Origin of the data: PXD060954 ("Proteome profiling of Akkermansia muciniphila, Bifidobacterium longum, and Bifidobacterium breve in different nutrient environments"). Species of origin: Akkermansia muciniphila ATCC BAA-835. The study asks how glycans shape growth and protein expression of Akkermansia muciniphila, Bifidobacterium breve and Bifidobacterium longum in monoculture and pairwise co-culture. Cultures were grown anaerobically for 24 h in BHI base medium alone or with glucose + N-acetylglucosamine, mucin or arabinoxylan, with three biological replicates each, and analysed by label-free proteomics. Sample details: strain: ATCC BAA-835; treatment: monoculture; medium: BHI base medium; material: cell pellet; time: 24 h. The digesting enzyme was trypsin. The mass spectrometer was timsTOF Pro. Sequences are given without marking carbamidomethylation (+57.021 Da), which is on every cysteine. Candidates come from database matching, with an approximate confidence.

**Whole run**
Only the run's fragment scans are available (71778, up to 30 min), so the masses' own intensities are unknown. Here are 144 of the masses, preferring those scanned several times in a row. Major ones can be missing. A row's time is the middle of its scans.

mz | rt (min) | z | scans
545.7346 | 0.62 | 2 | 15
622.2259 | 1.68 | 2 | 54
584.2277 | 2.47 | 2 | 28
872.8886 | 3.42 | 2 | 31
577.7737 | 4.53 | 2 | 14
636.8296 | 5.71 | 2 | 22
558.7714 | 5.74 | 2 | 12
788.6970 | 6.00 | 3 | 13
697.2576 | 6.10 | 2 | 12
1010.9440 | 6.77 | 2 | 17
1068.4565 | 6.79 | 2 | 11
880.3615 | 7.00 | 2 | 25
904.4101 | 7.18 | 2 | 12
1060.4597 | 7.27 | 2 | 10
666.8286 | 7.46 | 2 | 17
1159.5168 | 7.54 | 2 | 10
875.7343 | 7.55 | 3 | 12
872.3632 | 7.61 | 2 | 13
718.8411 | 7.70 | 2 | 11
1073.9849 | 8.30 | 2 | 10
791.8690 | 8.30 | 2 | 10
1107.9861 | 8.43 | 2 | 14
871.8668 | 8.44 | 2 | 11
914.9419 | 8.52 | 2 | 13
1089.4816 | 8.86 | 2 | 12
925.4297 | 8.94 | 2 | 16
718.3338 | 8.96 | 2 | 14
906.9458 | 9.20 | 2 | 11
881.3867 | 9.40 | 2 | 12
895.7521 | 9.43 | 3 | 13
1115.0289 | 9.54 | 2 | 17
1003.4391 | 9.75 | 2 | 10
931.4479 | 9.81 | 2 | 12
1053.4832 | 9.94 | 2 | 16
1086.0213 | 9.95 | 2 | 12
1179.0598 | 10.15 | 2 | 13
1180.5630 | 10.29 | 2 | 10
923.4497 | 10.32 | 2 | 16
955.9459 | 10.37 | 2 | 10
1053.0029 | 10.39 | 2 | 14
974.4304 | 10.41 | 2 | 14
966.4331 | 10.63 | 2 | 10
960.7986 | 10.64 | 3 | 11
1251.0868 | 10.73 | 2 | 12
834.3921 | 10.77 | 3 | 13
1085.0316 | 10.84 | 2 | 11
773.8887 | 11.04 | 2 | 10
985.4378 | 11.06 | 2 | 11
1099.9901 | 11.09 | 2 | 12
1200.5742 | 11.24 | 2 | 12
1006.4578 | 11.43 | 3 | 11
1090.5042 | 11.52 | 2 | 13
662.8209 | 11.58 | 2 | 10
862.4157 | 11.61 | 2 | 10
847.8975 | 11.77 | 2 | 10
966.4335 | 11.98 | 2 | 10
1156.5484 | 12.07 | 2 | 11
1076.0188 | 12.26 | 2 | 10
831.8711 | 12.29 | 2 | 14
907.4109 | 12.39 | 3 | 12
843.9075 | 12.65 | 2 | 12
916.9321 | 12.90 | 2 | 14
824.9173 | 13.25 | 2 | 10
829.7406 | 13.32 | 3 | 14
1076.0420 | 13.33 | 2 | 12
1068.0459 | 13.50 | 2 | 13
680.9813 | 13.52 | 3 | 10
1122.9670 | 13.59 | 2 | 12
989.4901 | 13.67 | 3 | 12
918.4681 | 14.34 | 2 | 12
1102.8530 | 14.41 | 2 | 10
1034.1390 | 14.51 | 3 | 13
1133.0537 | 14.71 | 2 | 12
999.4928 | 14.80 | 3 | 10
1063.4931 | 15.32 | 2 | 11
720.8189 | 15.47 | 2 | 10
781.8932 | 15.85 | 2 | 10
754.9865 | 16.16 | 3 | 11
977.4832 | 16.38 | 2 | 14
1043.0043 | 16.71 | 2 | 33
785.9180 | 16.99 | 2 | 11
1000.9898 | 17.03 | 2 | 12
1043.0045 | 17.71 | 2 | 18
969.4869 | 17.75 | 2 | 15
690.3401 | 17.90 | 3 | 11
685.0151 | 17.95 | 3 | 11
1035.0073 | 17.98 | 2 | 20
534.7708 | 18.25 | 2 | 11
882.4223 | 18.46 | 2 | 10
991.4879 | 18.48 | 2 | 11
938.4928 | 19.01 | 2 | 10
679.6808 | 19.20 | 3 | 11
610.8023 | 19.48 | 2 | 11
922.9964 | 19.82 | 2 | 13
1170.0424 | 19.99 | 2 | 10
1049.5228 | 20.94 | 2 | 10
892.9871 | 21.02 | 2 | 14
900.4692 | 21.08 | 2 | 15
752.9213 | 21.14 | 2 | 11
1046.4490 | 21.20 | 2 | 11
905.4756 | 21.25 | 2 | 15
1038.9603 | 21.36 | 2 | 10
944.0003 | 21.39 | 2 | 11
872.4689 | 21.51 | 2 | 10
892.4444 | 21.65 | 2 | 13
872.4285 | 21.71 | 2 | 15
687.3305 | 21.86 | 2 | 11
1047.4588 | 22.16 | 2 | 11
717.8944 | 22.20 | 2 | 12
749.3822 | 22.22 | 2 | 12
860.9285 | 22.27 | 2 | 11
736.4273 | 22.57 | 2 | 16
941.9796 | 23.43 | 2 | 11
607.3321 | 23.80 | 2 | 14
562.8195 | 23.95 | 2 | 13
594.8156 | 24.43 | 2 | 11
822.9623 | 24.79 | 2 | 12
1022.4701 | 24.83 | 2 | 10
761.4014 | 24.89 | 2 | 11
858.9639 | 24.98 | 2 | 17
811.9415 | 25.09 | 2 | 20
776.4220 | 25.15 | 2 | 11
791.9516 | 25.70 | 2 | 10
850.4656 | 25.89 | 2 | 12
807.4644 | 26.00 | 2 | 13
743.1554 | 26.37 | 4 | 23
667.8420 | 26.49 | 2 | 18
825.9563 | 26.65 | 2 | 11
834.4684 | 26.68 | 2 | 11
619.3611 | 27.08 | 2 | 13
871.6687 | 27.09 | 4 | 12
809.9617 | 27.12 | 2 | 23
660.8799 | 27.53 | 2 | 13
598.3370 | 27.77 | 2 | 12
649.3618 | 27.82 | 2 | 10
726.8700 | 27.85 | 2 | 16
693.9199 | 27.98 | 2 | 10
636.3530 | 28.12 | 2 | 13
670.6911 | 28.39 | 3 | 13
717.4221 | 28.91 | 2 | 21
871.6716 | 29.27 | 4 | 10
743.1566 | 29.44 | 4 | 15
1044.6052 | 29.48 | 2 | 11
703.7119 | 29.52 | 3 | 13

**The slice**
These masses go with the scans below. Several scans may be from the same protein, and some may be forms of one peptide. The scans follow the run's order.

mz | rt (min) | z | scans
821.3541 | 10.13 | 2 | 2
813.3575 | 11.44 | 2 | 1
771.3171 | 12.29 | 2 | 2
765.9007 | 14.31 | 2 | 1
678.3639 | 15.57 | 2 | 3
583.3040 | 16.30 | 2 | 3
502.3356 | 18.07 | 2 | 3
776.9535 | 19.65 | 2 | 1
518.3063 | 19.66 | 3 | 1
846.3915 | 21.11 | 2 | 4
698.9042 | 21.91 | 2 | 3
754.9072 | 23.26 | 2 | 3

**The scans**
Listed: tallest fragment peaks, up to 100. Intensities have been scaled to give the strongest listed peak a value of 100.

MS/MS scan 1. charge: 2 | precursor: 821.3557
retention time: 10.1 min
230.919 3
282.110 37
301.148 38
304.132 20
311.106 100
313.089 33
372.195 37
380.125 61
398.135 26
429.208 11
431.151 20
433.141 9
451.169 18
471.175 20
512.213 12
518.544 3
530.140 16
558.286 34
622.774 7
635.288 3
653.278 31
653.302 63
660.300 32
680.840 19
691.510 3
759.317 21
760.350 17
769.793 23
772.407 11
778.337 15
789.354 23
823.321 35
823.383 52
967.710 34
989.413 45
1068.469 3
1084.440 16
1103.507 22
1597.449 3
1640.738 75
Best match: M(ox)YSAALNDSDPGQEK (0.65); something else (0.35)
Peak assignments:
311.106	b2
653.302	b6
380.125	b3-H2O
989.413	y9
558.286	y5
398.135	b3
789.354	p-CH4SO++
451.169	b4-H2O
760.350	y7
1084.440	b10
635.288	b6-H2O

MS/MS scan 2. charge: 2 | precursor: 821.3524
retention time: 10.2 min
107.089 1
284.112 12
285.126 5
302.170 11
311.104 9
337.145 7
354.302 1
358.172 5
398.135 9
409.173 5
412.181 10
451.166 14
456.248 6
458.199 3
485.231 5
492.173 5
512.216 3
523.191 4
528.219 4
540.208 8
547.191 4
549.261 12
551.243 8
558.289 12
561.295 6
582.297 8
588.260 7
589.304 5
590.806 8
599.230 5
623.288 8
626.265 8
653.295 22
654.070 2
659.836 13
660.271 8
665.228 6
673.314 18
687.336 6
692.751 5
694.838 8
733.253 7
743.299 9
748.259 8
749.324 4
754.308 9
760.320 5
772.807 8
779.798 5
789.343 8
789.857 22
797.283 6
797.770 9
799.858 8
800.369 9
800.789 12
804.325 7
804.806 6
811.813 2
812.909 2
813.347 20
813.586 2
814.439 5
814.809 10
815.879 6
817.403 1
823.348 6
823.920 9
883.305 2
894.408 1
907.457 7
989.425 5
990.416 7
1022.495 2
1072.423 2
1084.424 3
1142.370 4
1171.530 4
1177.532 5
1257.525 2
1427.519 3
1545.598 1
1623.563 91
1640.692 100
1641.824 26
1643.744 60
Best match: M(ox)YSAALNDSDPGQEK (0.55); something else (0.45)
Peak assignments:
653.295	b6
673.314	y6
451.166	b4-H2O
558.289	y5
311.104	b2
398.135	b3
540.208	b5
989.425	y9
749.324	b7-H2O
1084.424	b10
512.216	a5

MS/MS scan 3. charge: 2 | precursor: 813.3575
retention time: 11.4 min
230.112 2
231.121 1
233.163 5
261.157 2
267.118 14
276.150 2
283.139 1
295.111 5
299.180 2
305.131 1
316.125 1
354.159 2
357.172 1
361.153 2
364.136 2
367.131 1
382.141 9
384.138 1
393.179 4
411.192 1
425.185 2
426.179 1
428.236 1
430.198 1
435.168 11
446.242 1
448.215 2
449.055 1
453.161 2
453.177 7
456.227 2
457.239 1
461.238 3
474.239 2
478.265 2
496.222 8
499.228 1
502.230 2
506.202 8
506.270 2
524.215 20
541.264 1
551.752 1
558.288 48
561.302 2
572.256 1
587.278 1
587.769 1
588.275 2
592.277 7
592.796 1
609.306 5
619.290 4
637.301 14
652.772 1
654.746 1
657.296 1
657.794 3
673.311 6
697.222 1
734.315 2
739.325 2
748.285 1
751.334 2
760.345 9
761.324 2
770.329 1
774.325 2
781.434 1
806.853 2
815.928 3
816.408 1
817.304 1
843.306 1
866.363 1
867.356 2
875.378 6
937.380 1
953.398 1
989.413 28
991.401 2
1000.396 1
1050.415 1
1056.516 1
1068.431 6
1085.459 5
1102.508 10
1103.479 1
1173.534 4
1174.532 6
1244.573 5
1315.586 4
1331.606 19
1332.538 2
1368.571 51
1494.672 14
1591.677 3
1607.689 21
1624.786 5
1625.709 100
Best match: MYSAALNDSDPGQEK (0.99)
Peak assignments:
1625.709	p
558.288	y5
989.413	y9
524.215	b5
1331.606	y13
637.301	b6
267.118	a2
1494.672	y14
435.168	b4-H2O
1102.508	y10
382.141	b3
760.345	y7
496.222	a5
506.202	b5-H2O
453.177	b4
1068.431	b10
875.378	y8
673.311	y6
609.306	a6
295.111	b2
1085.459	y10-NH3
1244.573	y12
619.290	b6-H2O
393.179	internal YSAA
1173.534	y11
657.794	y13-NH3++
461.238	y4
1332.538	b13-H2O
751.334	b7
230.112	internal SAA
739.325	y14-NH3++
276.150	y2
734.315	b7-NH3
364.136	b3-H2O
425.185	a4
657.296	y13-H2O++
541.264	y5-NH3
551.752	y10++
1050.415	b10-H2O
587.278	y11++
866.363	b8
283.139	internal PGQ
953.398	b9

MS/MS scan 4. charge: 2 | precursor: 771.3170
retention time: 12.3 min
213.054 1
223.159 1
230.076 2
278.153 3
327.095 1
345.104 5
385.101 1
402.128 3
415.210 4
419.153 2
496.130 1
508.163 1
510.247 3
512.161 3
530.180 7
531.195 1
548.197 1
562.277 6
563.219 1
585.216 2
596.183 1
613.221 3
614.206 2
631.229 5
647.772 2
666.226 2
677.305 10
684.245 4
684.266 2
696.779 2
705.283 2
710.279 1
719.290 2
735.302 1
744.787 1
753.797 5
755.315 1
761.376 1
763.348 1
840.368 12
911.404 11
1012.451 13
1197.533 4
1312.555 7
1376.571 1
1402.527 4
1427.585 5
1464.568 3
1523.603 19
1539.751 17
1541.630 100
Best match: NDDGQTAYDFHMK (0.99)
Peak assignments:
1541.630	p
1012.451	y8
840.368	y6
911.404	y7
677.305	y5
1312.555	y11
530.180	b5
562.277	y4
345.104	b3
631.229	b6
1427.585	y12
415.210	y3
1197.533	y10
613.221	b6-H2O
278.153	y2
402.128	b4
614.206	b6-NH3
230.076	b2
705.283	y12-H2O++
647.772	y11-H2O++
327.095	b3-H2O
385.101	b4-NH3
563.219	internal YDFH

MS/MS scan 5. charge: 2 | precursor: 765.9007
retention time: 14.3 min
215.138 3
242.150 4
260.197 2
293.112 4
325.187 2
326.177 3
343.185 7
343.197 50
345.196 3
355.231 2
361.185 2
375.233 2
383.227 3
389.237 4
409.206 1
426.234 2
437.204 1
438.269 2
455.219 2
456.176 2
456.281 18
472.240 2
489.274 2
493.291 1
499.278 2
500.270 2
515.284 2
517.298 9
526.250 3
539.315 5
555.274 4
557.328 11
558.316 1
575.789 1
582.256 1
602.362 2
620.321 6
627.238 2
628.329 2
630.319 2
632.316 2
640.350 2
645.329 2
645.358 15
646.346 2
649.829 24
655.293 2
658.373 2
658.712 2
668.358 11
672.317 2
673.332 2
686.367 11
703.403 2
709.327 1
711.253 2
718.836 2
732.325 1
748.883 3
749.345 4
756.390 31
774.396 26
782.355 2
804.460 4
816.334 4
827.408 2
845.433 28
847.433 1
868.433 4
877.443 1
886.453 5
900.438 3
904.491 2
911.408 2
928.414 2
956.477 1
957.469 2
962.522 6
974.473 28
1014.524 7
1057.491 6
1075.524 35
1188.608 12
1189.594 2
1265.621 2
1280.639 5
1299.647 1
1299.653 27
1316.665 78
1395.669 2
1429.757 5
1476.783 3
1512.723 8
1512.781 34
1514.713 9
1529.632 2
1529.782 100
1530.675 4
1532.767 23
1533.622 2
Best match: TIQLTEAEQQEIK (0.99)
Peak assignments:
1316.665	y11
343.197	b3
1075.524	y9
756.390	y6-H2O
845.433	y7
974.473	y8
774.396	y6
649.829	y11-H2O++
456.281	b4
645.358	y5
1188.608	y10
557.328	b5
686.367	b6
668.358	b6-H2O
517.298	y4
1014.524	b9
886.453	b8
1429.757	y12
539.315	b5-H2O
242.150	internal IQ
389.237	y3
868.433	b8-H2O
326.177	b3-NH3
215.138	b2
472.240	internal QLTE
628.329	y5-NH3
260.197	y2
499.278	y4-H2O
500.270	y4-NH3
438.269	b4-H2O
355.231	internal IQL
325.187	b3-H2O
658.373	a6
1299.647	y11-NH3
956.477	y8-H2O
Probable second peptide in the scan: YEYNGTTTLNISR, 2+, precursor 766.37. Ions: b2 293.112, y3 375.233, b3 456.176, y4 489.274, y5 602.362, b5 627.238, y7 804.460, y9 962.522

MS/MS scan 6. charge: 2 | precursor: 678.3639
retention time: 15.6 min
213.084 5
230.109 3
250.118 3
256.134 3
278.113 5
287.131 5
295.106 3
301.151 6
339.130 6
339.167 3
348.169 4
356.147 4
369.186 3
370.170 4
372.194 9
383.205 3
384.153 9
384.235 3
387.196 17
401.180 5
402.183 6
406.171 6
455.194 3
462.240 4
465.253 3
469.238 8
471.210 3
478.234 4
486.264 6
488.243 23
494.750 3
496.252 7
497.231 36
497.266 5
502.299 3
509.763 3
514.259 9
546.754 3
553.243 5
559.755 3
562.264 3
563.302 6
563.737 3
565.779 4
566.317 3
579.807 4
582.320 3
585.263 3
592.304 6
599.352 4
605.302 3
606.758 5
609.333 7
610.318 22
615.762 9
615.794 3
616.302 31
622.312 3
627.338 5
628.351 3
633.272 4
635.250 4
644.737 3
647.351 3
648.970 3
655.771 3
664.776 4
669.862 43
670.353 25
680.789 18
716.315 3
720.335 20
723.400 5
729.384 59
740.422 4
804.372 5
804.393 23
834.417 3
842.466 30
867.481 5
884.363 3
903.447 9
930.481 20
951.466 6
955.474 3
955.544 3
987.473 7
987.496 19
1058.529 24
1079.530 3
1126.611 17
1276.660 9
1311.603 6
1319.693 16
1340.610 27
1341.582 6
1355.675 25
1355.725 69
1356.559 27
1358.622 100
Best match: QTGNLLLQTPDR (0.99)
Peak assignments:
729.384	y6
497.231	b5-NH3
616.302	y5
842.466	y7
488.243	y4
610.318	b6-NH3
1126.611	y10
387.196	y3
514.259	b5
384.153	b4-NH3
609.333	b6-H2O
496.252	b5-H2O
486.264	a5
723.400	b7-NH3
627.338	b6
401.180	b4
213.084	b2-NH3
287.131	b3
740.422	b7
370.170	y3-NH3
369.186	y3-H2O
955.544	y8
471.210	y4-NH3
230.109	b2

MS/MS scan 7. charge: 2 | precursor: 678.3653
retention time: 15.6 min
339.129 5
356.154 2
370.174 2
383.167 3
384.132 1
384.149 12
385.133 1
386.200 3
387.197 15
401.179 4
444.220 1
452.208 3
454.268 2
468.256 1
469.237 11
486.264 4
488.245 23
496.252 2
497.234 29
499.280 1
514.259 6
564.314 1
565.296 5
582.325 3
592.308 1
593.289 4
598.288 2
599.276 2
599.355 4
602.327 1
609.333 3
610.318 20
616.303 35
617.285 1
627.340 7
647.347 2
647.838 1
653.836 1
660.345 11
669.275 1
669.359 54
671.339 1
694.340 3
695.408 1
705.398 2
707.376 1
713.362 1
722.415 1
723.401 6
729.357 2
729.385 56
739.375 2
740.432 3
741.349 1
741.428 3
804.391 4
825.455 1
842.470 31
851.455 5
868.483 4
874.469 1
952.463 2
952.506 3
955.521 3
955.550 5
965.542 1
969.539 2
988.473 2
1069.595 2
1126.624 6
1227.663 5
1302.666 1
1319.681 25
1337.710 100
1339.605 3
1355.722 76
The same precursor as scan 6 and at about the same time. Shared peaks include that scan's b7, y3, y4, y5, y6, y7, y8 and y10.
Best match: QTGNLLLQTPDR (0.99)
Peak assignments:
1355.722	p
729.385	y6
669.359	p-H2O++
616.303	y5
842.470	y7
497.234	b5-NH3
488.245	y4
610.318	b6-NH3
387.197	y3
384.149	b4-NH3
627.340	b6
1126.624	y10
514.259	b5
723.401	b7-NH3
955.550	y8
851.455	b8-NH3
1227.663	y11
401.179	b4
868.483	b8
486.264	a5
383.167	b4-H2O
386.200	internal TGNL
740.432	b7
609.333	b6-H2O
952.506	b9-NH3
598.288	y5-H2O
370.174	y3-NH3
496.252	b5-H2O
969.539	b9
1069.595	y9
599.276	y5-NH3
825.455	y7-NH3
722.415	b7-H2O

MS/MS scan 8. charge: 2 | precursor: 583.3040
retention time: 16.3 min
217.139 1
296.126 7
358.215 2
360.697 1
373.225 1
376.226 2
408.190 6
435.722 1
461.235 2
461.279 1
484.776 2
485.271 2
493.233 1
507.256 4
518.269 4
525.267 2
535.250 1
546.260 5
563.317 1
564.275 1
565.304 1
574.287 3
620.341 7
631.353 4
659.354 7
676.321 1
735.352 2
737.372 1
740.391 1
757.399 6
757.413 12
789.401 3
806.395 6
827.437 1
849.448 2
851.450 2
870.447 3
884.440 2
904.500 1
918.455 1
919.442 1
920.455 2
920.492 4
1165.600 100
Best match: (pyro)-QSPLHLVCTK (0.99)
Peak assignments:
1165.600	p
296.126	b3
620.341	y5
659.354	b6
408.190	y3
757.399	y6
546.260	b5
518.269	a5
631.353	a6
507.256	y4
918.455	b8

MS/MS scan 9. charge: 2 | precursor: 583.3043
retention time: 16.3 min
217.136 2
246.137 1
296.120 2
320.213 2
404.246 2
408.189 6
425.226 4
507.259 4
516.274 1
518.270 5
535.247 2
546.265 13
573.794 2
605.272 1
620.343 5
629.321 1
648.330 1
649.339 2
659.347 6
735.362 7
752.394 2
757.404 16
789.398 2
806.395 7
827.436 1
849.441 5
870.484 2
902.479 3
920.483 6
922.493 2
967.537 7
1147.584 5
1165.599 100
The same precursor as scan 8 and at about the same time. Shared peaks include that scan's b3, b5, b6, y3, y4, y5 and y6.
Best match: (pyro)-QSPLHLVCTK (0.99)
Peak assignments:
1165.599	p
757.404	y6
546.265	b5
967.537	y8
659.347	b6
408.189	y3
518.270	a5
620.343	y5
507.259	y4
870.484	y7
296.120	b3
Probable second peptide in the scan: MLAPSNFASVK, 2+, precursor 582.81. Ions: y4 404.246, y7 752.394, y8 849.441, y9 920.483

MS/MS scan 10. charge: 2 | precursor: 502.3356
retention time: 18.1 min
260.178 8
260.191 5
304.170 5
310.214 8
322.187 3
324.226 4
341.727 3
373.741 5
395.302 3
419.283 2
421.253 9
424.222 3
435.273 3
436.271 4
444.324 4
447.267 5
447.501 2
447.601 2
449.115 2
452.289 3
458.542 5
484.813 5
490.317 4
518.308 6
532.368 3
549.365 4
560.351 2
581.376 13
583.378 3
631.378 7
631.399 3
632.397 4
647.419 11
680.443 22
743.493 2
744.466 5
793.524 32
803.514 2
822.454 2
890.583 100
Best match: LPLVHALLK (0.99)
Peak assignments:
890.583	y8
793.524	y7
680.443	y6
581.376	y5
421.253	internal LVHA
310.214	internal PLV
518.308	internal PLVHA
447.267	internal PLVH
744.466	b7
324.226	b3
444.324	y4
631.399	b6
322.187	internal HAL
560.351	b5

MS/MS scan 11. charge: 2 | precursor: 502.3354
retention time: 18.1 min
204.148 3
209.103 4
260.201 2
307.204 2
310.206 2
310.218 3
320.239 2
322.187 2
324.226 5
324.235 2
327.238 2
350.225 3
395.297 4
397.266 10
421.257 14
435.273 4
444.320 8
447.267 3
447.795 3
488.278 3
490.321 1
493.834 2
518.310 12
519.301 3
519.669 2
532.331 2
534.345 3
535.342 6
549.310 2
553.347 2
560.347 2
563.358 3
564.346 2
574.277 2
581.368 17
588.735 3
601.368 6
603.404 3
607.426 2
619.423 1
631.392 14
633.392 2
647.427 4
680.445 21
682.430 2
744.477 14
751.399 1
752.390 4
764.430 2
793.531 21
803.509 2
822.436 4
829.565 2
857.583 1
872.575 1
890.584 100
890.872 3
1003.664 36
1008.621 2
The same precursor as scan 10 and at about the same time. The peaks in common include scan 10's b5, b6, b7, y4, y5, y6, y7 and y8.
Best match: LPLVHALLK (0.99)
Peak assignments:
890.584	y8
1003.664	p
793.531	y7
680.445	y6
581.368	y5
421.257	internal LVHA
631.392	b6
744.477	b7
518.310	internal PLVHA
397.266	y7++
444.320	y4
324.226	b3
209.103	internal HA
435.273	internal HALL
564.346	y5-NH3
322.187	internal HAL
260.201	y2
560.347	b5

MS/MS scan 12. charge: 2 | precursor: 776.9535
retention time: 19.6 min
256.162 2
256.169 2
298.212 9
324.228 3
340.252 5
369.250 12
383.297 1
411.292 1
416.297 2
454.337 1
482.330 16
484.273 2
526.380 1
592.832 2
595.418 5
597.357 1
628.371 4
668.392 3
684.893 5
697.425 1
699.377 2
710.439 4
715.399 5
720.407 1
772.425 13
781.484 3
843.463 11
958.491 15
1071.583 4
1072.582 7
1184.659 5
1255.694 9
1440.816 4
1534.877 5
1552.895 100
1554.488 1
Best match: IALALLDAGSPDLKR (0.99)
Peak assignments:
1552.895	p
482.330	b5
958.491	y9
772.425	y7
369.250	b4
843.463	y8
1255.694	y12
298.212	b3
1184.659	y11
715.399	y6
595.418	b6
684.893	y13++
628.371	y5
1071.583	y10
710.439	b7
781.484	b8
592.832	y11++
416.297	y3
720.407	y14++
454.337	a5
411.292	internal LALL

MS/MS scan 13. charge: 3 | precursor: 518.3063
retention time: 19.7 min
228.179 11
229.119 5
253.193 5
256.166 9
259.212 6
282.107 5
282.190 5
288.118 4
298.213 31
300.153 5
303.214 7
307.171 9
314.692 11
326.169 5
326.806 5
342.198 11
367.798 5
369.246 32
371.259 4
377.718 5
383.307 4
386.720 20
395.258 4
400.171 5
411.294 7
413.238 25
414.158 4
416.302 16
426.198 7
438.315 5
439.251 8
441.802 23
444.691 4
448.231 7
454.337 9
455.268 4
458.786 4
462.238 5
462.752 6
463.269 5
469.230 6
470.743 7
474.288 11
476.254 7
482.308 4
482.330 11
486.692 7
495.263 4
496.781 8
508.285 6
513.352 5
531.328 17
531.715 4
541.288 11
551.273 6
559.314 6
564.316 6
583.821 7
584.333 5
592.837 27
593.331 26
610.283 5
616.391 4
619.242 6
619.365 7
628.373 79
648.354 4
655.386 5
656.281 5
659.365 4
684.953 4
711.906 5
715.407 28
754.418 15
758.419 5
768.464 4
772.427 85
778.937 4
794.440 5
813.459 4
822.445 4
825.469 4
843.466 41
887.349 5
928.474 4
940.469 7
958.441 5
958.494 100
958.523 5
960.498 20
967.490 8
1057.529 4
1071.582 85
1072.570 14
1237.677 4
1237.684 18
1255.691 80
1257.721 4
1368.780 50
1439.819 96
The same neutral mass as scan 12, in a different charge state and at about the same time. Recurring here: that scan's y5, y6, y7, y8, y9, y10, y11++ and y12.
Best match: IALALLDAGSPDLKR (0.99)
Peak assignments:
958.494	y9
1439.819	y14
1071.582	y10
772.427	y7
1255.691	y12
628.373	y5
1368.780	y13
843.466	y8
369.246	b4
298.213	b3
715.407	y6
592.837	y11++
413.238	y8-H2O++
386.720	y7++
1237.684	y12-H2O
531.328	y4
416.302	y3
754.418	y7-H2O
314.692	y5++
482.330	b5
256.166	internal ALA
454.337	a5
411.294	internal LALL
470.743	y9-H2O++
303.214	y2
583.821	y11-H2O++
940.469	y9-H2O
377.718	y7-H2O++
326.169	internal PDL
584.333	y11-NH3++
711.906	y14-NH3++
229.119	internal LD
300.153	internal LDA
825.469	y8-H2O

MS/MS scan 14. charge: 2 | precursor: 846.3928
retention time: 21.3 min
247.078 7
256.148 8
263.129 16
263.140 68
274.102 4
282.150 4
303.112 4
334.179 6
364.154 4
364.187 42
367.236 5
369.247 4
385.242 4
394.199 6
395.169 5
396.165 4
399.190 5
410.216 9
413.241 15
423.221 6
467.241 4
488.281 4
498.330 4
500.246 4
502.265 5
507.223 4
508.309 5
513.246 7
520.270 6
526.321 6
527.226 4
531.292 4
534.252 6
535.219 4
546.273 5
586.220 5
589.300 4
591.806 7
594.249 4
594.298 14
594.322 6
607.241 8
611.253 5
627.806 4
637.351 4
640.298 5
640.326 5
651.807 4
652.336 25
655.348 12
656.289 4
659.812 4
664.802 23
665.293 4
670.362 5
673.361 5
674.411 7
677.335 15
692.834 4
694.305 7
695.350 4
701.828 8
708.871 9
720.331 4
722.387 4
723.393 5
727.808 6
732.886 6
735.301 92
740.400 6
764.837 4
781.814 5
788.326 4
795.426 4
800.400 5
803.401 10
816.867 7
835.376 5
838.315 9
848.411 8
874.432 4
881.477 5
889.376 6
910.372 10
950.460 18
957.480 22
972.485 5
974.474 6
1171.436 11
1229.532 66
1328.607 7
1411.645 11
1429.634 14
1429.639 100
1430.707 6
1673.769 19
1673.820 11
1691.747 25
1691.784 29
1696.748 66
Best match: HGAEPDQPGPWGVTPF (0.99)
Peak assignments:
1429.639	b14
735.301	b7
263.140	y2
1229.532	b12
364.187	y3
1691.784	p
664.802	b13++
957.480	y9
594.298	internal PGPWGV
1411.645	b14-H2O
803.401	y7
607.241	b6
1328.607	b13
889.376	b9
520.270	y5
395.169	b4
502.265	y5-H2O
656.289	b13-NH3++

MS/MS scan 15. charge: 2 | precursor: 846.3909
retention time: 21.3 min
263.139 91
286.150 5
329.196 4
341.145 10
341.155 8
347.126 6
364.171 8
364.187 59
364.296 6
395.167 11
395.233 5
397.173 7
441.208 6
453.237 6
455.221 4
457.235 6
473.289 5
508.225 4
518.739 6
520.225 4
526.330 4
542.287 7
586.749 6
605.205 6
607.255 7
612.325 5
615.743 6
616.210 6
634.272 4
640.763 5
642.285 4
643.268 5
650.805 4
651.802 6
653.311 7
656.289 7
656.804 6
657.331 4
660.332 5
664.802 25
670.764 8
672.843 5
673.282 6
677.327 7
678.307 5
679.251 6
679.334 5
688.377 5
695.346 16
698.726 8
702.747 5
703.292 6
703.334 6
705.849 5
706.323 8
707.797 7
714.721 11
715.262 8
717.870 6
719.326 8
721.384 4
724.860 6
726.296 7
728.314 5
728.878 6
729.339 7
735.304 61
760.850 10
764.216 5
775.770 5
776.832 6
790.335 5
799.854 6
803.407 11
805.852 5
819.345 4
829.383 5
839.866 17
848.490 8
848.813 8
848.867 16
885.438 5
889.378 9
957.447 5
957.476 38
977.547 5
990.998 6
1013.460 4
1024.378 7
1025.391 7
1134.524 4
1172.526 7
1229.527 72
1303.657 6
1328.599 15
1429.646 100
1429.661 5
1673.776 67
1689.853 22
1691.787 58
Same precursor as scan 14 and at about the same time. Recurring here: that scan's b12, b13, b13++, b14, y2, y3, y7 and y9.
Best match: HGAEPDQPGPWGVTPF (0.99)
Peak assignments:
1429.646	b14
263.139	y2
1229.527	b12
735.304	b7
364.187	y3
1691.787	p
957.476	y9
664.802	b13++
1328.599	b13
395.167	b4
803.407	y7
341.145	internal PDQ
889.378	b9
706.323	b14-H2O++
656.289	b13-NH3++

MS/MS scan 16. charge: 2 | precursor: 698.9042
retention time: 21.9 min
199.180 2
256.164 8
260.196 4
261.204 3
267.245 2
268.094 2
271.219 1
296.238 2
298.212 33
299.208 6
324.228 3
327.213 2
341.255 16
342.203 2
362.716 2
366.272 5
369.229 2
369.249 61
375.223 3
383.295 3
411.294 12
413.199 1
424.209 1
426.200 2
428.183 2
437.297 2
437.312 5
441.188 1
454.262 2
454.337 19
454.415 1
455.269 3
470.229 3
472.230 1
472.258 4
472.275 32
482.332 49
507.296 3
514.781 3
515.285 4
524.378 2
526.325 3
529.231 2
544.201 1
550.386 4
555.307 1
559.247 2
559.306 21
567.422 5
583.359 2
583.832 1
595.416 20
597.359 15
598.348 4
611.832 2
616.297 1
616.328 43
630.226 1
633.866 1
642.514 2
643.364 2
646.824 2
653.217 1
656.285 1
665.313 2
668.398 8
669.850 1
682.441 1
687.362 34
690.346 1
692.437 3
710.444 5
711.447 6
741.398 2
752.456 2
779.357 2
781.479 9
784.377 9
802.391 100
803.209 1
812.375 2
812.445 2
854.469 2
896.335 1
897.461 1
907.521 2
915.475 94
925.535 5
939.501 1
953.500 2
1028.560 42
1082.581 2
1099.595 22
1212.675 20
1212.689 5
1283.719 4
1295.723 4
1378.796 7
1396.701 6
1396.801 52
Relative to scan 12, this peptide measures about 156.10 Da lighter. The peaks in common include that scan's b3, b4, b5, b6, b7 and b8. Shifted by that mass: that scan's y3 to 260.196 (y2 here), y5 to 472.275 (y4 here), y6 to 559.306 (y5 here), y7 to 616.328 (y6 here), y8 to 687.362 (y7 here).
Best match: IALALLDAGSPDLK (0.99)
Peak assignments:
802.391	y8
915.475	y9
369.249	b4
1396.801	p
482.332	b5
616.328	y6
1028.560	y10
687.362	y7
298.212	b3
472.275	y4
1099.595	y11
559.306	y5
595.416	b6
454.337	a5
341.255	a4
411.294	internal LALL
781.479	b8
784.377	y8-H2O
256.164	internal ALA
710.444	b7
925.535	b10
567.422	a6
1212.689	y12
260.196	y2
1283.719	y13
375.223	y3
514.781	y10++
692.437	b7-H2O
342.203	internal LLD
454.262	y4-H2O
907.521	b10-H2O
897.461	y9-H2O
413.199	internal SPDL

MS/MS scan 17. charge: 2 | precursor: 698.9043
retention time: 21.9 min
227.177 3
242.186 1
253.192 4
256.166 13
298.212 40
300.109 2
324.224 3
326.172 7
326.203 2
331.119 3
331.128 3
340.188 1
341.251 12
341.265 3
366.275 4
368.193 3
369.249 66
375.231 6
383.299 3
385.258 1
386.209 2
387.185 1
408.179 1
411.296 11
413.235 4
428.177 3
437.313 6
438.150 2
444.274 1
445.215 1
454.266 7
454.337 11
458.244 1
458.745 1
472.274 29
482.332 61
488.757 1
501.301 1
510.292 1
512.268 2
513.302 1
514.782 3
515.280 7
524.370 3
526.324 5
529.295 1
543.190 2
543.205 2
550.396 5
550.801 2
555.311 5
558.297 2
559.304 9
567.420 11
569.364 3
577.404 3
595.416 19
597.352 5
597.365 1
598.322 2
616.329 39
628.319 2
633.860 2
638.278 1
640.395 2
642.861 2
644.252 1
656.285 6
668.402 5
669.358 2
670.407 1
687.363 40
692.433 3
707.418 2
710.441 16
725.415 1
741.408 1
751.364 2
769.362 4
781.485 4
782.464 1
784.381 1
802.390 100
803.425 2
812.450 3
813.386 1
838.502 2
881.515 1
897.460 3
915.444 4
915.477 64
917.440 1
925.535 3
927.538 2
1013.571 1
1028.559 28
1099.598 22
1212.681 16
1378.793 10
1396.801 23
The same precursor as scan 16 and at about the same time. Shared peaks include that scan's y6, y7, y8, y9, y10, y10++, y11 and y12.
Best match: IALALLDAGSPDLK (0.99)
Peak assignments:
802.390	y8
369.249	b4
915.477	y9
482.332	b5
687.363	y7
298.212	b3
616.329	y6
472.274	y4
1028.559	y10
1396.801	p
1099.598	y11
595.416	b6
710.441	b7
1212.681	y12
256.166	internal ALA
341.251	a4
411.296	internal LALL
454.337	a5
567.420	a6
559.304	y5
454.266	y4-H2O
326.172	internal PDL
781.485	b8
897.460	y9-H2O
514.782	y10++
692.433	b7-H2O
925.535	b10
227.177	internal LL
577.404	b6-H2O
669.358	y7-H2O
598.322	y6-H2O
838.502	b9
242.186	y2-H2O
458.244	y9++
784.381	y8-H2O

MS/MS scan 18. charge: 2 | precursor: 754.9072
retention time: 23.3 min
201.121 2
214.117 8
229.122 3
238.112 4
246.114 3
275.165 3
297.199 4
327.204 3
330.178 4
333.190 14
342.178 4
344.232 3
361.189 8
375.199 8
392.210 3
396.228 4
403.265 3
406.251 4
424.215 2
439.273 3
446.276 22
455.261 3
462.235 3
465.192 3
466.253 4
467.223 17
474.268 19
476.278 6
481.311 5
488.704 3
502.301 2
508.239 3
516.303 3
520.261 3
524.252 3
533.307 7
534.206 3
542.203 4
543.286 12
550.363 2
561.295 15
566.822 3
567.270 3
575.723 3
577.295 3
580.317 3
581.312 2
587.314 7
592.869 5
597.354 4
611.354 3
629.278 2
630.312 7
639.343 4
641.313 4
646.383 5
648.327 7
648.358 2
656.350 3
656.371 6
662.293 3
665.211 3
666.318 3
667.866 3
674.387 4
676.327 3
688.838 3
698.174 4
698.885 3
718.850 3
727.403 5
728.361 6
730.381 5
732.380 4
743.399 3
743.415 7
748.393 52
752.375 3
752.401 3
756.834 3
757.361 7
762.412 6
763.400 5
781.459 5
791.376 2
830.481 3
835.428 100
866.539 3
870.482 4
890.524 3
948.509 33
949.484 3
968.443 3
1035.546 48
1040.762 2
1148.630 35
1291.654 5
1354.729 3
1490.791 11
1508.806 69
Best match: GVGFLSLSPAIYER (0.99)
Peak assignments:
835.428	y7
1508.806	p
748.393	y6
1035.546	y9
1148.630	y10
948.509	y8
446.276	a5
474.268	b5
467.223	y3
561.295	b6
333.190	a4
543.286	b6-H2O
214.117	b3
361.189	b4
533.307	a6
743.415	b8-H2O
656.371	b7-H2O
730.381	y6-H2O
639.343	y11-H2O++
674.387	b7
466.253	y8-NH3++
580.317	y4
667.866	y12-H2O++
201.121	internal LS
648.358	y11++

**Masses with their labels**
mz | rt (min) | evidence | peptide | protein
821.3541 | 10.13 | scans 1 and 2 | M(ox)YSAALNDSDPGQEK (uncertain) | Ankyrin (B2UNE4), if the peptide is right
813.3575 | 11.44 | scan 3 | MYSAALNDSDPGQEK | Ankyrin (B2UNE4)
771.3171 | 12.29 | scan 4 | NDDGQTAYDFHMK | Ankyrin (B2UNE4)
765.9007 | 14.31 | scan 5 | TIQLTEAEQQEIK | Ankyrin (B2UNE4)
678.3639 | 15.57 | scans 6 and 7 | QTGNLLLQTPDR | Ankyrin (B2UNE4)
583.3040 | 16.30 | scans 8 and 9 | (pyro)-QSPLHLVCTK | Ankyrin (B2UNE4)
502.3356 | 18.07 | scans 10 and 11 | LPLVHALLK | Ankyrin (B2UNE4)
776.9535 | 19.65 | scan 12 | IALALLDAGSPDLKR | Ankyrin (B2UNE4)
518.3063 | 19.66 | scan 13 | IALALLDAGSPDLKR | Ankyrin (B2UNE4)
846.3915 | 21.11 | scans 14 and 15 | HGAEPDQPGPWGVTPF | Ankyrin (B2UNE4)
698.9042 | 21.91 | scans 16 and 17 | IALALLDAGSPDLK | Ankyrin (B2UNE4)
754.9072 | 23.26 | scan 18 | GVGFLSLSPAIYER | Ankyrin (B2UNE4)

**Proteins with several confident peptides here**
- Scans 3, 4, 5, 6, 7, 8, 9, 10, 11, 12, 13, 14, 15, 16, 17 and 18: 10 peptides of Ankyrin (Amuc_0418, B2UNE4). These scans cover residues 28-40, 87-98, 161-215, 223-236, 253-262 and 317-329 of its 352 residues. Scans 1 and 2 may belong here too.